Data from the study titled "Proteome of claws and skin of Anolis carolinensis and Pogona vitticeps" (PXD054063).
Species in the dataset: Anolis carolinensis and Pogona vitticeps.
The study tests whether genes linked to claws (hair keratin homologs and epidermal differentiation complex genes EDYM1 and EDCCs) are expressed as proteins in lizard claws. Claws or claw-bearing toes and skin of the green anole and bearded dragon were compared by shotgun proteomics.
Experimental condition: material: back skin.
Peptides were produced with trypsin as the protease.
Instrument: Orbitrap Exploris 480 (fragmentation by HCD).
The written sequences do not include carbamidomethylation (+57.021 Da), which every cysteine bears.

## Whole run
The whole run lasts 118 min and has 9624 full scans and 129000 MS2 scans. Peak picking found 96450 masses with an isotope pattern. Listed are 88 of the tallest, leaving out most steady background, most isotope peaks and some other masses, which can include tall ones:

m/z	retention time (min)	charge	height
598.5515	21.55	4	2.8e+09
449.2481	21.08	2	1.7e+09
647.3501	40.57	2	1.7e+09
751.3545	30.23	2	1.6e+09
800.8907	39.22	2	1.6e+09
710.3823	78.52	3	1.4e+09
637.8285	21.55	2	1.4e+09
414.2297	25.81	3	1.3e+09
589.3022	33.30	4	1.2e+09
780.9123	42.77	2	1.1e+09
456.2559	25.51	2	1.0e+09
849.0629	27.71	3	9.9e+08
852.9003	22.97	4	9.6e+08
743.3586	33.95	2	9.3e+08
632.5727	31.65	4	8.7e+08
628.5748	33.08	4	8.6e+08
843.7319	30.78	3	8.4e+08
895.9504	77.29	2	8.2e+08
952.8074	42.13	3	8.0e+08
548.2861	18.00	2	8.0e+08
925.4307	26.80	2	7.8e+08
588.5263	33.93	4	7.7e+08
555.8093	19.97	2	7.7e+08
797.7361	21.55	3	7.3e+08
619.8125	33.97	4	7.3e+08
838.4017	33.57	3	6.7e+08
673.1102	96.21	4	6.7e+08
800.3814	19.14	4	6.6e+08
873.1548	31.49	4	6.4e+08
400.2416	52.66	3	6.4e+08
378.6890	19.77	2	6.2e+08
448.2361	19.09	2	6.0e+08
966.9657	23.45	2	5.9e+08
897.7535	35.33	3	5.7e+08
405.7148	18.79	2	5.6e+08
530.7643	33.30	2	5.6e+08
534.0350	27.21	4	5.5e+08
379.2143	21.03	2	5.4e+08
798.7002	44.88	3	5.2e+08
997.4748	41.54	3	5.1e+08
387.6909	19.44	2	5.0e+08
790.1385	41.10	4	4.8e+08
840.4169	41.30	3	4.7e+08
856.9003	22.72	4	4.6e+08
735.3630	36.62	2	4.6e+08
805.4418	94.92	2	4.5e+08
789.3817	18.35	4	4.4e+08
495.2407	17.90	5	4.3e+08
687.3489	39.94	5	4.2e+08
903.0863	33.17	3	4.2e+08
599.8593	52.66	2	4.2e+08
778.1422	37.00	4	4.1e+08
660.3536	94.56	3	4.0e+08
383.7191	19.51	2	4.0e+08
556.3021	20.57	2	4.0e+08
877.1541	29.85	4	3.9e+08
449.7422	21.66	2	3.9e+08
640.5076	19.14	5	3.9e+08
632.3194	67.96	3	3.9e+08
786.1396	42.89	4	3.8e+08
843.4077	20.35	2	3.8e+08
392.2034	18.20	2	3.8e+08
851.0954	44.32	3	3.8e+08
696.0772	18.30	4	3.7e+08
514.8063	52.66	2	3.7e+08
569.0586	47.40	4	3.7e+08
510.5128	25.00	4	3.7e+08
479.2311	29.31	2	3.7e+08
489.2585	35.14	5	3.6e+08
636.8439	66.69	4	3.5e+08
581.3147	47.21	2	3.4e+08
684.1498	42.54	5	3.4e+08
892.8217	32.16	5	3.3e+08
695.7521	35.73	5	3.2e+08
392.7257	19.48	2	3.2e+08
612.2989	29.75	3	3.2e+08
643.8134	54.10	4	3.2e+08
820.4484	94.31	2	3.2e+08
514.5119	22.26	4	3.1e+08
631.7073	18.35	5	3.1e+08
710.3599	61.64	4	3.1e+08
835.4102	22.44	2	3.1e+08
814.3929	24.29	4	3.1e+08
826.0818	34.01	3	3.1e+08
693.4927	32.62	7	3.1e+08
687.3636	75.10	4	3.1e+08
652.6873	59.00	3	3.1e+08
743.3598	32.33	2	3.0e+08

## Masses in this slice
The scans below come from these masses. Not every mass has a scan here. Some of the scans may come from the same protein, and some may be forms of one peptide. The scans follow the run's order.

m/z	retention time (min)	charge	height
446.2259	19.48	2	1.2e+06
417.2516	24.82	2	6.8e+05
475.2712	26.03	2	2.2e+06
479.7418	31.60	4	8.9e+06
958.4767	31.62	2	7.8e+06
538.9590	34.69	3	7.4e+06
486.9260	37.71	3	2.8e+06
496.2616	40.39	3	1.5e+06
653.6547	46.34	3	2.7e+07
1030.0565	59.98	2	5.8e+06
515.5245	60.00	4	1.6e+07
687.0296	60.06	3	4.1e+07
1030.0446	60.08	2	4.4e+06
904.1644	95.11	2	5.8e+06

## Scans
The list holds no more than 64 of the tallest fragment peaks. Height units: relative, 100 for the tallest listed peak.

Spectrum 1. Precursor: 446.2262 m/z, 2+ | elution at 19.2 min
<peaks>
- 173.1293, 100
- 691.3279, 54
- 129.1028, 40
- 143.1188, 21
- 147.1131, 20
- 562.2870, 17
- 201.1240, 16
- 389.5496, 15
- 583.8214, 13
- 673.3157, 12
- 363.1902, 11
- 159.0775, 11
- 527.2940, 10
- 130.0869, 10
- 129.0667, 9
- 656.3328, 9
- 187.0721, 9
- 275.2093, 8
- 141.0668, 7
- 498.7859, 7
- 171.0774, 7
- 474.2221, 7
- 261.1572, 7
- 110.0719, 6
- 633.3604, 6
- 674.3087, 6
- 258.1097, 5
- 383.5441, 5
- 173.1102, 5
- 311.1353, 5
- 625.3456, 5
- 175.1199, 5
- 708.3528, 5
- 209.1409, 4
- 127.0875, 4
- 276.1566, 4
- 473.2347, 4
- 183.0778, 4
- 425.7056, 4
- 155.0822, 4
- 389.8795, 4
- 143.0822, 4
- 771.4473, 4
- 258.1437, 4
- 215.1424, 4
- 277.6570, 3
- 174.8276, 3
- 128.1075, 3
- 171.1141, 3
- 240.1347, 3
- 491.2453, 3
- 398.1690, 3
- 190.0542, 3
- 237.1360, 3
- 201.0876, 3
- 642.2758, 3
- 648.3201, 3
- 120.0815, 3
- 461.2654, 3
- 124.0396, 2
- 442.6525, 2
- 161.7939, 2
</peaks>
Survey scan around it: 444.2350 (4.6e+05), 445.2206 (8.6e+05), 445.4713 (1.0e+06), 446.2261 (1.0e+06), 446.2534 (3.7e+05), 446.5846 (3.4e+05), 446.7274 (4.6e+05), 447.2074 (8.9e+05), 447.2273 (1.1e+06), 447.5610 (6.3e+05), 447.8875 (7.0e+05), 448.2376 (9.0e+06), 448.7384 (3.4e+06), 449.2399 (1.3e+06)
Peak assignments: y1 = 147.1131; y2 = 276.1566; y3 = 363.1902; y4 = 491.2453; y5 = 562.2870; y6 = 691.3279; b2 = 201.1240; y1-H2O = 129.1028; y1-NH3 = 130.0869; y2-H2O = 258.1437; y4-H2O = 473.2347; y4-NH3 = 474.2221; y6-H2O = 673.3157; a2 = 173.1293; internal EA-H2O = 183.0778; internal EA = 201.0876
Assignment: SLEAQSEK
Certainty: very strong

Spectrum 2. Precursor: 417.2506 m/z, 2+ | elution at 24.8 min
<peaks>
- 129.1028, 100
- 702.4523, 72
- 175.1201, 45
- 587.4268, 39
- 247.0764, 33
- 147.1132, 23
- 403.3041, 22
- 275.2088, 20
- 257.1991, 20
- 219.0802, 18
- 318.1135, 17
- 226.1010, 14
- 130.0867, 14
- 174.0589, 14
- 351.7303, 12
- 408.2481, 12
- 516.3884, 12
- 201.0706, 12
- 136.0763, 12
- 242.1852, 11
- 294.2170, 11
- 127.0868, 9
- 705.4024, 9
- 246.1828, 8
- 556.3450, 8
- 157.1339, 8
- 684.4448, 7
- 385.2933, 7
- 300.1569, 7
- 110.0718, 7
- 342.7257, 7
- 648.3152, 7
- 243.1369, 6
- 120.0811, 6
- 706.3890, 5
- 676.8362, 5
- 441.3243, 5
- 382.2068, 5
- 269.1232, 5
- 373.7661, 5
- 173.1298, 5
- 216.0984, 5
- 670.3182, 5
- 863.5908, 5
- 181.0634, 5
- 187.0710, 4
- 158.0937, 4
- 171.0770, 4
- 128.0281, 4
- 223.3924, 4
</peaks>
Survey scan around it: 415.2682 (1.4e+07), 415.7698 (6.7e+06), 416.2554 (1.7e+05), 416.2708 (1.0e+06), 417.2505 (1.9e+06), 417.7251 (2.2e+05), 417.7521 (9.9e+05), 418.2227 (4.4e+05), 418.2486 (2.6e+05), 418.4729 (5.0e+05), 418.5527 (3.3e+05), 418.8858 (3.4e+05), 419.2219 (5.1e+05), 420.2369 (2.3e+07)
Peak assignments: y1 = 147.1132; y2 = 275.2088; y3 = 403.3041; y4 = 516.3884; y5 = 587.4268; y5^2 = 294.2170; y6 = 702.4523; y6^2 = 351.7303; b2 = 247.0764; b3 = 318.1135; y1-H2O = 129.1028; y1-NH3 = 130.0867; y2-H2O = 257.1991; y3-H2O = 385.2933; y6-H2O = 684.4448; y6-H2O^2 = 342.7257; a2 = 219.0802; precursor-H2O^2 = 408.2481; internal DA = 187.0710; internal IK = 242.1852; internal DAI = 300.1569
Assignment: MDAIKKK
Certainty: very strong

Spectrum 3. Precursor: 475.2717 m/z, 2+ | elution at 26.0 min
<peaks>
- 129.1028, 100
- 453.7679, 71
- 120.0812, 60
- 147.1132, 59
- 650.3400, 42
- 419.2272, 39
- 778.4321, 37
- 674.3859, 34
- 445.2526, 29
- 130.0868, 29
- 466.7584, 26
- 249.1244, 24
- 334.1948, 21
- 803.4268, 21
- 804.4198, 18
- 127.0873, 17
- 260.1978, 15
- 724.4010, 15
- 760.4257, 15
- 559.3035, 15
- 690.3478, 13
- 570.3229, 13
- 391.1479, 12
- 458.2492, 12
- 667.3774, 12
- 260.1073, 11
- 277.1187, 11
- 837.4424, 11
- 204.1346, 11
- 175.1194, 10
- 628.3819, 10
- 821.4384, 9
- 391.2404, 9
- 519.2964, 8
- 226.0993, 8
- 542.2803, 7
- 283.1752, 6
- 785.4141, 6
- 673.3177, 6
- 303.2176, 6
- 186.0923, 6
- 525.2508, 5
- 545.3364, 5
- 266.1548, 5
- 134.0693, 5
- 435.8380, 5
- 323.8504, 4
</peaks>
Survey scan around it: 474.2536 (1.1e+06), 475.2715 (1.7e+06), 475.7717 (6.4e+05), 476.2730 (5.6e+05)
Peak assignments: y1 = 147.1132; y2 = 260.1978; y3 = 391.2404; y4 = 519.2964; y5 = 650.3400; y6 = 778.4321; b4 = 559.3035; b5 = 690.3478; b6 = 803.4268; y1-H2O = 129.1028; y1-NH3 = 130.0868; b2-NH3 = 283.1752; b4-NH3 = 542.2803; b5-NH3 = 673.3177; b6-H2O = 785.4141; precursor-NH3^2 = 466.7584; internal MQM = 391.1479
Assignment: K[Carbamyl]KMQMLK
Certainty: weak
Alternative assignments: [Carbamyl]-KKMQMLK [very weak]; KK[Carbamyl]MQMLK [very weak]
Too few site-determining ions to place the modification firmly.

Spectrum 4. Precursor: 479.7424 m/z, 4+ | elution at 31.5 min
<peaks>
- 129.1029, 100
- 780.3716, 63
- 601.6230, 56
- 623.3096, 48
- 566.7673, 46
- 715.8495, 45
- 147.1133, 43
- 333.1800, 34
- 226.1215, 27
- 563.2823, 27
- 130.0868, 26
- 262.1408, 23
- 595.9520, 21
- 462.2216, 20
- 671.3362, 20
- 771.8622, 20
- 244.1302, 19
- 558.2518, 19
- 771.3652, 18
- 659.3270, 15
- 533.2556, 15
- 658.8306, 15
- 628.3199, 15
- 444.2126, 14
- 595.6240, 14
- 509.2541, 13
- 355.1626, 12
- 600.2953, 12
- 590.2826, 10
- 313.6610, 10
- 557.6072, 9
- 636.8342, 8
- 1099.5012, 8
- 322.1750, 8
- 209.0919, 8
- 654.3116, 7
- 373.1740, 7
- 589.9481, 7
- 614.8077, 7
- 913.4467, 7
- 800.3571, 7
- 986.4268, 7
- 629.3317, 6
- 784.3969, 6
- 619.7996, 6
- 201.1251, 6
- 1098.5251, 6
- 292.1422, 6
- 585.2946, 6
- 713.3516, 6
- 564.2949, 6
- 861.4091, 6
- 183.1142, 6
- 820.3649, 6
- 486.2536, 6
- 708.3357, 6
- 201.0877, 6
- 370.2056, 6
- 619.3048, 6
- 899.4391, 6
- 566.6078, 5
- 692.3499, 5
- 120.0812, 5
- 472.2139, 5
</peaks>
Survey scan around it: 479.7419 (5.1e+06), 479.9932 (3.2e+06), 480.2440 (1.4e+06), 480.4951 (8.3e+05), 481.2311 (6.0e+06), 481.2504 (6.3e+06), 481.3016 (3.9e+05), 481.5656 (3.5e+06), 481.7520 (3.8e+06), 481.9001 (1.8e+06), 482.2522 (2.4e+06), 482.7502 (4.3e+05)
Peak assignments: y1 = 147.1133; y2 = 262.1408; y3 = 333.1800; y4 = 462.2216; y5 = 533.2556; y9^2 = 509.2541; y10^2 = 566.7673; y11^2 = 623.3096; y12^2 = 658.8306; y13^2 = 715.8495; y14^2 = 780.3716; y15^3 = 563.2823; y16^3 = 601.6230; b4 = 486.2536; b5 = 600.2953; b6 = 671.3362; b11^2 = 628.3199; b12^2 = 692.3499; y1-H2O = 129.1029; y1-NH3 = 130.0868; y2-H2O = 244.1302; y4-H2O = 444.2126; y10-NH3^2 = 558.2518; y14-H2O^2 = 771.3652; y14-NH3^2 = 771.8622; b5-NH3^2 = 292.1422; b6-NH3 = 654.3116; a2 = 201.1251; internal AE = 201.0877; internal DKE-H2O = 355.1626; internal DKE = 373.1740; internal DRAE = 472.2139; y12^2+i = 659.3270
Assignment: LDKENALDRAEQAEADK
Certainty: weak
Alternative assignments: LDKENAIDRAEQAEADK [weak]
Leucine and isoleucine cannot be told apart here.

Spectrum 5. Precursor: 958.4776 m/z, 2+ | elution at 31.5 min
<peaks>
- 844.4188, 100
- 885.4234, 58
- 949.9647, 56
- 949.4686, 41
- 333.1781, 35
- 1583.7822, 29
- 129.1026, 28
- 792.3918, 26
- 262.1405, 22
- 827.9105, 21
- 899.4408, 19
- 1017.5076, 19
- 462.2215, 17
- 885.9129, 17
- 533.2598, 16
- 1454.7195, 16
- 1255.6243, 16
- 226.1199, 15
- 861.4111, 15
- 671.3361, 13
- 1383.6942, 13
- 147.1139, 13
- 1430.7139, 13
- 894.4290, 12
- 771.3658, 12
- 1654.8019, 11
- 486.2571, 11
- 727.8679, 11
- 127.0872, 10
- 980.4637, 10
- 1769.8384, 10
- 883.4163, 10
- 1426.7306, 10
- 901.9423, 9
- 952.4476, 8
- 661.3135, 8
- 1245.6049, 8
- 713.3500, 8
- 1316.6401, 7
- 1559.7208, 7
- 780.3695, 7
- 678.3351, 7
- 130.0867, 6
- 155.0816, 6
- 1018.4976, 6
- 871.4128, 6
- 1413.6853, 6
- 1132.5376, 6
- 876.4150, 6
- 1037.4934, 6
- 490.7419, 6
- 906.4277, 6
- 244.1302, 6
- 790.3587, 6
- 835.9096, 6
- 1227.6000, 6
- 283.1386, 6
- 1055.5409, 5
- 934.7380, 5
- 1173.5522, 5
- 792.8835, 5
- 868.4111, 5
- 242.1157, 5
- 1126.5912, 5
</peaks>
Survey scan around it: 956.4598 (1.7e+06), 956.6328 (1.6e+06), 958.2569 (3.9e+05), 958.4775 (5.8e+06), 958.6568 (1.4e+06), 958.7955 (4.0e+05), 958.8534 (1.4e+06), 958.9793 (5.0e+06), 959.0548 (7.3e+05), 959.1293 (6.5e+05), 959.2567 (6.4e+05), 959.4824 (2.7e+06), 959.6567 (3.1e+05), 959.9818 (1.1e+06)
Peak assignments: y1 = 147.1139; y2 = 262.1405; y3 = 333.1781; y4 = 462.2215; y5 = 533.2598; y6 = 661.3135; y7 = 790.3587; y8 = 861.4111; y9 = 1017.5076; y10 = 1132.5376; y11 = 1245.6049; y12 = 1316.6401; y13 = 1430.7139; y14 = 1559.7208; y14^2 = 780.3695; y15^2 = 844.4188; y16^2 = 901.9423; b4 = 486.2571; b6 = 671.3361; b8 = 899.4408; b9 = 1055.5409; b10 = 1126.5912; b11 = 1255.6243; b12 = 1383.6942; b13 = 1454.7195; b13^2 = 727.8679; b14 = 1583.7822; b14^2 = 792.3918; b15 = 1654.8019; b15^2 = 827.9105; b16 = 1769.8384; b16^2 = 885.4234; y1-H2O = 129.1026; y1-NH3 = 130.0867; y2-H2O = 244.1302; y11-H2O = 1227.6000; y13-NH3 = 1413.6853; y14-H2O^2 = 771.3658; y15-NH3^2 = 835.9096; b16-H2O^2 = 876.4150; a13 = 1426.7306; precursor-H2O^2 = 949.4686; precursor-NH3^2 = 949.9647
Assignment: LDKENALDRAEQAEADK
Certainty: weak
Alternative assignments: LDKENAIDRAEQAEADK [weak]
Leucine and isoleucine cannot be told apart here.

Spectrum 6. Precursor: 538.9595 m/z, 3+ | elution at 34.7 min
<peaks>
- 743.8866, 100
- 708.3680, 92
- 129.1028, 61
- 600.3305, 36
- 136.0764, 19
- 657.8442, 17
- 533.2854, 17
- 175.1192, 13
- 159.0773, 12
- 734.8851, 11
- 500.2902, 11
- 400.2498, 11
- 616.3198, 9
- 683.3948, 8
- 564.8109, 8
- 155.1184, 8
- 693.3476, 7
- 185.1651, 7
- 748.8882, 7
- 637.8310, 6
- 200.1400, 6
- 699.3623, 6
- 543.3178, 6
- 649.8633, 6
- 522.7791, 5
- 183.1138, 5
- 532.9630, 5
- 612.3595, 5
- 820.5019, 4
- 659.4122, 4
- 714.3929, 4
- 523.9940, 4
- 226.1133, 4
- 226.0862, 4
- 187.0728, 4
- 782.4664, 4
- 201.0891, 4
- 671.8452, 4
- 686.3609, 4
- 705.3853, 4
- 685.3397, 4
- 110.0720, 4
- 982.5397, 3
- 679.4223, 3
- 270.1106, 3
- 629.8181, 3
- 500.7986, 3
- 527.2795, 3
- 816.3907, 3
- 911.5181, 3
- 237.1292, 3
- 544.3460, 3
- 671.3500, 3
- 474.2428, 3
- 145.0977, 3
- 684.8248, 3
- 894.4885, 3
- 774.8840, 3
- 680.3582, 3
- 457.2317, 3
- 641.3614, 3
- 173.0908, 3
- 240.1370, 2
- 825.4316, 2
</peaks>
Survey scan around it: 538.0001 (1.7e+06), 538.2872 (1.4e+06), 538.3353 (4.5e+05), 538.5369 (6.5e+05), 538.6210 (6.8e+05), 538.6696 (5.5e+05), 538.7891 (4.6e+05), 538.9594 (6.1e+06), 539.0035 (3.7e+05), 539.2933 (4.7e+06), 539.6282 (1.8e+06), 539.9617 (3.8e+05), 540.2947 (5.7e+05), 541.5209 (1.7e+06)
Peak assignments: y1 = 175.1192; y7^2 = 400.2498; y9^2 = 500.2902; y10^2 = 564.8109; y11^2 = 600.3305; y12^2 = 657.8442; y13^2 = 708.3680; y14^2 = 743.8866; b2 = 200.1400; y5-NH3 = 612.3595; y6-NH3 = 683.3948; y7-NH3 = 782.4664; y9-NH3 = 982.5397; y13-H2O^2 = 699.3623; y14-H2O^2 = 734.8851; b2-NH3 = 183.1138; precursor-NH3^3 = 533.2854; internal AT-CO = 145.0977; internal DA-CO = 159.0773; internal AT = 173.0908; internal DA = 187.0728; internal AE = 201.0891
Assignment: KATDAEAEVAALNRR
Certainty: very strong

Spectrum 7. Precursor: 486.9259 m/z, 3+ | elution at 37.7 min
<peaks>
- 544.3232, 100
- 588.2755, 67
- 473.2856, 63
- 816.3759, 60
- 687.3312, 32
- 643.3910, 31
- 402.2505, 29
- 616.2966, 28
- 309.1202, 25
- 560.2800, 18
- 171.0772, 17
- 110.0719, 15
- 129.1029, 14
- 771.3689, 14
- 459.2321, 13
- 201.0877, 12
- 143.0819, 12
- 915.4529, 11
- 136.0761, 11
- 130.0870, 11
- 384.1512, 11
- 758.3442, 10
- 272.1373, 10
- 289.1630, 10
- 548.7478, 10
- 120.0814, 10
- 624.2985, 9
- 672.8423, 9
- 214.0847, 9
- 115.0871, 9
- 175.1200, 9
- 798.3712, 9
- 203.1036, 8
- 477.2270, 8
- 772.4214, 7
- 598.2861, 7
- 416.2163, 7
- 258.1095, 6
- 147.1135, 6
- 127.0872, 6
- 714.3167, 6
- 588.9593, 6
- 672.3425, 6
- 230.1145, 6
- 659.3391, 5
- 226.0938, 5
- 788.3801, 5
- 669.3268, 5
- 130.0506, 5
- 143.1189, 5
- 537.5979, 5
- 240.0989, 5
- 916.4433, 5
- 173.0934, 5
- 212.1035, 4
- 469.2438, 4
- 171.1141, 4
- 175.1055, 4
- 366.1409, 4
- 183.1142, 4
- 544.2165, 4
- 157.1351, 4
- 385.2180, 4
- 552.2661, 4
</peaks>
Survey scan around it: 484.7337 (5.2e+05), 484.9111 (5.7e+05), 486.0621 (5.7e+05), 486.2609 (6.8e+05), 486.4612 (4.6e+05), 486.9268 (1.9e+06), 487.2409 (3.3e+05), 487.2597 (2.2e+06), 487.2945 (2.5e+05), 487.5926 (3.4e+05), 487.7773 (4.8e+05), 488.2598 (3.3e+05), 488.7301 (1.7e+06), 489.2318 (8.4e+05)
Peak assignments: y1 = 175.1200; y2 = 289.1630; y3 = 402.2505; y4 = 473.2856; y5 = 544.3232; y6 = 643.3910; b4 = 416.2163; b6 = 616.2966; b7 = 687.3312; b8 = 816.3759; b9 = 915.4529; y2-NH3 = 272.1373; y3-NH3 = 385.2180; b2-NH3 = 183.1142; b5-H2O = 469.2438; b6-H2O = 598.2861; b7-H2O = 669.3268; b8-H2O = 798.3712; a7 = 659.3391; a8 = 788.3801; internal AA-CO = 115.0871; internal AA = 143.0819; internal VA-CO = 143.1189; internal VA = 171.1141; internal AT = 173.0934; internal AE = 201.0877
Assignment: KATDAEAEVAALNR
Certainty: very strong

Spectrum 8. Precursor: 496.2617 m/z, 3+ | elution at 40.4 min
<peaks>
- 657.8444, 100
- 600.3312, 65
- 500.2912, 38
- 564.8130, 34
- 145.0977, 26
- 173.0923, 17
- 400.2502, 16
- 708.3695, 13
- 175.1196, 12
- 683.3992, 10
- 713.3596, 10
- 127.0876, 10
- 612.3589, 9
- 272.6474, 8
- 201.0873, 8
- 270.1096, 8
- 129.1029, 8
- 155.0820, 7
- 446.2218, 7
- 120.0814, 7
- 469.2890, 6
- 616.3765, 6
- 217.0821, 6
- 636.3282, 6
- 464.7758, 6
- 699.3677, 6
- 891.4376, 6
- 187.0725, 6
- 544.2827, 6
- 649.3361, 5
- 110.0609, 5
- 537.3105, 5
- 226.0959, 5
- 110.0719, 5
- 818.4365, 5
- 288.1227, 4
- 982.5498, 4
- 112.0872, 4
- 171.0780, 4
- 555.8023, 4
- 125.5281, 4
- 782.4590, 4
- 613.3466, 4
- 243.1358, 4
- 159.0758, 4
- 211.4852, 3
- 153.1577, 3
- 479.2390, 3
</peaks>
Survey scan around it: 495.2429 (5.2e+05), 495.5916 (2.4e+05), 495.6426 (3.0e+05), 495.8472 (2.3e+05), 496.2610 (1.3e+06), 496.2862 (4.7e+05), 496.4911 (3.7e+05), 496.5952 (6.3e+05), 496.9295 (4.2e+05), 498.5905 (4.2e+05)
Compared with scan 6, the neutral mass is about 128.09 Da lighter. Recurring here: scan 6's y1, y7^2, y9^2, y10^2, y11^2, y12^2 and y13^2.
Peak assignments: y1 = 175.1196; y7^2 = 400.2502; y8^2 = 464.7758; y9^2 = 500.2912; y10^2 = 564.8130; y11^2 = 600.3312; y12^2 = 657.8444; y13^2 = 708.3695; b2 = 173.0923; b3 = 288.1227; y5-NH3 = 612.3589; y6-NH3 = 683.3992; y9-NH3 = 982.5498; y10-H2O^2 = 555.8023; y12-NH3^2 = 649.3361; y13-H2O^2 = 699.3677; b2-H2O = 155.0820; b3-H2O = 270.1096; a2 = 145.0977; internal DA-CO = 159.0758; internal DA = 187.0725; internal AE = 201.0873; internal TD = 217.0821; R-NH3 immonium = 112.0872
Assignment: ATDAEAEVAALNRR
Certainty: very strong

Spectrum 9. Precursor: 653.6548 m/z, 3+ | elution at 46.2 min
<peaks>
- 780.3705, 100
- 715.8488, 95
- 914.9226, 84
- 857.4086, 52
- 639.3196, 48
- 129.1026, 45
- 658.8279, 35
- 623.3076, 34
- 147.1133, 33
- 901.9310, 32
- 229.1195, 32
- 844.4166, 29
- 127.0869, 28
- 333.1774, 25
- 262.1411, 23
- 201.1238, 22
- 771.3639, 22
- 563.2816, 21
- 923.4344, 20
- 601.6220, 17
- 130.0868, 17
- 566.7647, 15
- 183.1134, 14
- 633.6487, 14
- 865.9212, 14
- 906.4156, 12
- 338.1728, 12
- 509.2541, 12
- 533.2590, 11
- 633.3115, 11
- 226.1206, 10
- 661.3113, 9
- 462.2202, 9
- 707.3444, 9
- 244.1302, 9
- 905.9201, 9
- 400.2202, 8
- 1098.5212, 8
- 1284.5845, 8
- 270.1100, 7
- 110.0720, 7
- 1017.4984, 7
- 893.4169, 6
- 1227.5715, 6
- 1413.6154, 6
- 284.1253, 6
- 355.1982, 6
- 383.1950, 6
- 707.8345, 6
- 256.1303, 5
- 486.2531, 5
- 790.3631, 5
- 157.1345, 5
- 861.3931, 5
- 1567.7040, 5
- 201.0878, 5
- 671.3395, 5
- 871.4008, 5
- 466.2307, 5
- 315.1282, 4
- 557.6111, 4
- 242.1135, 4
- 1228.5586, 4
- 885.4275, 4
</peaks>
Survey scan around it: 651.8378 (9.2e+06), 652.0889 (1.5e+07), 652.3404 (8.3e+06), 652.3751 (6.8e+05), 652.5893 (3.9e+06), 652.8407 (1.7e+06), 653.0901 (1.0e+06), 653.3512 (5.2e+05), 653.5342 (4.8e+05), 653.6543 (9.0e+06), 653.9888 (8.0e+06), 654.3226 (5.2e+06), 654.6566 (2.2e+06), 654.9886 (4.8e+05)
Peak assignments: y1 = 147.1133; y2 = 262.1411; y3 = 333.1774; y4 = 462.2202; y5 = 533.2590; y6 = 661.3113; y7 = 790.3631; y8 = 861.3931; y9 = 1017.4984; y9^2 = 509.2541; y10^2 = 566.7647; y11^2 = 623.3076; y12^2 = 658.8279; y13^2 = 715.8488; y14^2 = 780.3705; y15^2 = 865.9212; y16^2 = 923.4344; b2 = 229.1195; b3 = 400.2202; y1-H2O = 129.1026; y1-NH3 = 130.0868; y2-H2O = 244.1302; y14-H2O^2 = 771.3639; y15-NH3^2 = 857.4086; y16-NH3^2 = 914.9226; b3-NH3 = 383.1950; b4-H2O^2 = 256.1303; a2 = 201.1238; internal AE = 201.0878; internal ENA = 315.1282
Assignment: LDK[Carbamyl]ENALDRAEQAEADK
Certainty: moderate
Alternative assignments: LDK[Carbamyl]ENAIDRAEQAEADK [very weak]
Leucine and isoleucine cannot be told apart here.

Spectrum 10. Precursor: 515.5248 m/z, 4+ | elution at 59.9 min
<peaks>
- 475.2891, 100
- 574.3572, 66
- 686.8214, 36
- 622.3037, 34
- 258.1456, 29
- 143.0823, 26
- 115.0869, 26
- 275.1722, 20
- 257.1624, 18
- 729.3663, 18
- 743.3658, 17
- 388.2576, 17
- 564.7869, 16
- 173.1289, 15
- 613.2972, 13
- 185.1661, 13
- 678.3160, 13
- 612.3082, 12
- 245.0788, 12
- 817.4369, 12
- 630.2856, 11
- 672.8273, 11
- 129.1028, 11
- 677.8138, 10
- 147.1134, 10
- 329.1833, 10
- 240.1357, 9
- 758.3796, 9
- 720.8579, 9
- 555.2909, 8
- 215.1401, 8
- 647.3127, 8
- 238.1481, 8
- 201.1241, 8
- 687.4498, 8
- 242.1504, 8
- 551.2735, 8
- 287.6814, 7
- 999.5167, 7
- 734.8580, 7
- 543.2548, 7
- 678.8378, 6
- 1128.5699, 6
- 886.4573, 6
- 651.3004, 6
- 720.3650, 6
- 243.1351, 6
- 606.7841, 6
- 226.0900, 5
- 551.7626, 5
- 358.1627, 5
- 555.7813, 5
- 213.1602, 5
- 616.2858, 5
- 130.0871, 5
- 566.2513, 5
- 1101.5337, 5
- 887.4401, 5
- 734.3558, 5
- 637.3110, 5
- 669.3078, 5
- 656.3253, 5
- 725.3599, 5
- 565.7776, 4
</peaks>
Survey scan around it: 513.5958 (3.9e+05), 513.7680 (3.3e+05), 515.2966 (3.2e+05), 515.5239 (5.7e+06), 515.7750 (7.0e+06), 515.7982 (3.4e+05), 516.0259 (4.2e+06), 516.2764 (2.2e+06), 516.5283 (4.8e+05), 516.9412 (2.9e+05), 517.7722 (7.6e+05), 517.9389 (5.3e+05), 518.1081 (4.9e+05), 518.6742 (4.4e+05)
Peak assignments: y1 = 147.1134; y2 = 275.1722; y3 = 388.2576; y4 = 475.2891; y4^2 = 238.1481; y5 = 574.3572; y5^2 = 287.6814; y6 = 687.4498; b2 = 143.0823; b5 = 543.2548; b6 = 630.2856; b7 = 758.3796; b9 = 999.5167; b10 = 1128.5699; b10^2 = 564.7869; b11^2 = 622.3037; b12^2 = 686.8214; b13^2 = 743.3658; y1-H2O = 129.1028; y1-NH3 = 130.0871; y2-H2O = 257.1624; y2-NH3 = 258.1456; b10-H2O^2 = 555.7813; b11-H2O^2 = 613.2972; b12-H2O^2 = 677.8138; b12-NH3^2 = 678.3160; b13-H2O^2 = 734.3558; b13-NH3^2 = 734.8580; a2 = 115.0869; internal SL-CO = 173.1289; internal LV-CO = 185.1661; internal SL = 201.1241; internal LV = 213.1602; internal LE-CO = 215.1401; internal QL = 242.1504; internal LE = 243.1351; internal ED = 245.0788; internal SLQ = 329.1833; internal LED = 358.1627
Assignment: AAEDRSKQLEDELVSLQK
Certainty: very strong

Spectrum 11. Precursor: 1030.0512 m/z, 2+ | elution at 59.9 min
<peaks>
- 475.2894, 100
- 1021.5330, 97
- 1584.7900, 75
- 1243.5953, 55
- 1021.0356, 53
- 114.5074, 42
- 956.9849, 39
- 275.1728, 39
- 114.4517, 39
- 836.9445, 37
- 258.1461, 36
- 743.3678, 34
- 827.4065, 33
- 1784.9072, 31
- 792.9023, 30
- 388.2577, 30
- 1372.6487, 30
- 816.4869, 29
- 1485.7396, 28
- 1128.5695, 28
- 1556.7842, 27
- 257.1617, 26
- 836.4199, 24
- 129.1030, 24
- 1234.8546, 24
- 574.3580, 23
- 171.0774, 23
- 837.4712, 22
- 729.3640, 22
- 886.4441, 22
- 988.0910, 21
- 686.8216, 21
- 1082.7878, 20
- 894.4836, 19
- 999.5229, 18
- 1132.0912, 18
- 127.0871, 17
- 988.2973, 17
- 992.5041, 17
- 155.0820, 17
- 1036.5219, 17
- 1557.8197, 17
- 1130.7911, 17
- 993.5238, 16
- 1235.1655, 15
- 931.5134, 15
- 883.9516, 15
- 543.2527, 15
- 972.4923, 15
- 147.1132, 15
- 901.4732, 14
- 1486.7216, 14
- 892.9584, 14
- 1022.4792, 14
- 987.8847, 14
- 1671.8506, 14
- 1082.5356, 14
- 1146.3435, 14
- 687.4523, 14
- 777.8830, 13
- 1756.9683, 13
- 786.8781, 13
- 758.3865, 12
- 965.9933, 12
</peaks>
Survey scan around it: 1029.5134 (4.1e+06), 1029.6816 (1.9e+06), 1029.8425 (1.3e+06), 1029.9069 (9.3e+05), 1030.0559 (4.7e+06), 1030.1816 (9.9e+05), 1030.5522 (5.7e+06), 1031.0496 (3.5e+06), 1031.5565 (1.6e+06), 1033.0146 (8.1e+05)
The same neutral mass as scan 10, at another charge and at about the same time. Recurring here: scan 10's b12^2, b13^2, y1, y2, y3, y4, y5 and y6.
Peak assignments: y1 = 147.1132; y2 = 275.1728; y3 = 388.2577; y4 = 475.2894; y5 = 574.3580; y6 = 687.4523; y7 = 816.4869; y8 = 931.5134; y15^2 = 894.4836; b5 = 543.2527; b7 = 758.3865; b8 = 886.4441; b9 = 999.5229; b10 = 1128.5695; b11 = 1243.5953; b12 = 1372.6487; b12^2 = 686.8216; b13 = 1485.7396; b13^2 = 743.3678; b14 = 1584.7900; b14^2 = 792.9023; b15 = 1671.8506; b15^2 = 836.4199; b16 = 1784.9072; b16^2 = 892.9584; b17^2 = 956.9849; y1-H2O = 129.1030; y2-H2O = 257.1617; y2-NH3 = 258.1461; b15-H2O^2 = 827.4065; b16-H2O^2 = 883.9516; precursor-H2O^2 = 1021.0356; precursor-NH3^2 = 1021.5330
Assignment: AAEDRSKQLEDELVSLQK
Certainty: strong

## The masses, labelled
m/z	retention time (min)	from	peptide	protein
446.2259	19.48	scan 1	SLEAQSEK	a variant or close relative of TPM1
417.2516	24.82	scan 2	MDAIKKK	TPM1
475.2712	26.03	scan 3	K[Carbamyl]KMQMLK (site uncertain)	TPM1
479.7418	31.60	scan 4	LDKENALDRAEQAEADK (I or L uncertain)	TPM1
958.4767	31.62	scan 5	LDKENALDRAEQAEADK (I or L uncertain)	TPM1
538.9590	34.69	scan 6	KATDAEAEVAALNRR	a variant or close relative of TPM1
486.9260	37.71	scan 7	KATDAEAEVAALNR	a variant or close relative of TPM1
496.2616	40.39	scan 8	ATDAEAEVAALNRR	a variant or close relative of TPM1
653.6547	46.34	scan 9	LDK[Carbamyl]ENALDRAEQAEADK (I or L uncertain)	TPM1
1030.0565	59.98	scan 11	AAEDRSKQLEDELVSLQK	TPM1
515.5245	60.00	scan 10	AAEDRSKQLEDELVSLQK	TPM1
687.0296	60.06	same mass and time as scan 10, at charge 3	AAEDRSKQLEDELVSLQK	TPM1
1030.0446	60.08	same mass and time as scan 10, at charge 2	AAEDRSKQLEDELVSLQK	TPM1
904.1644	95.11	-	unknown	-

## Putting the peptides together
- Scans 1, 2, 3, 4, 5, 6, 7, 8, 9, 10 and 11: 8 peptides of Tropomyosin alpha-1 chain isoform X22 (TPM1, A0ABM5EYB5) or of its close relatives.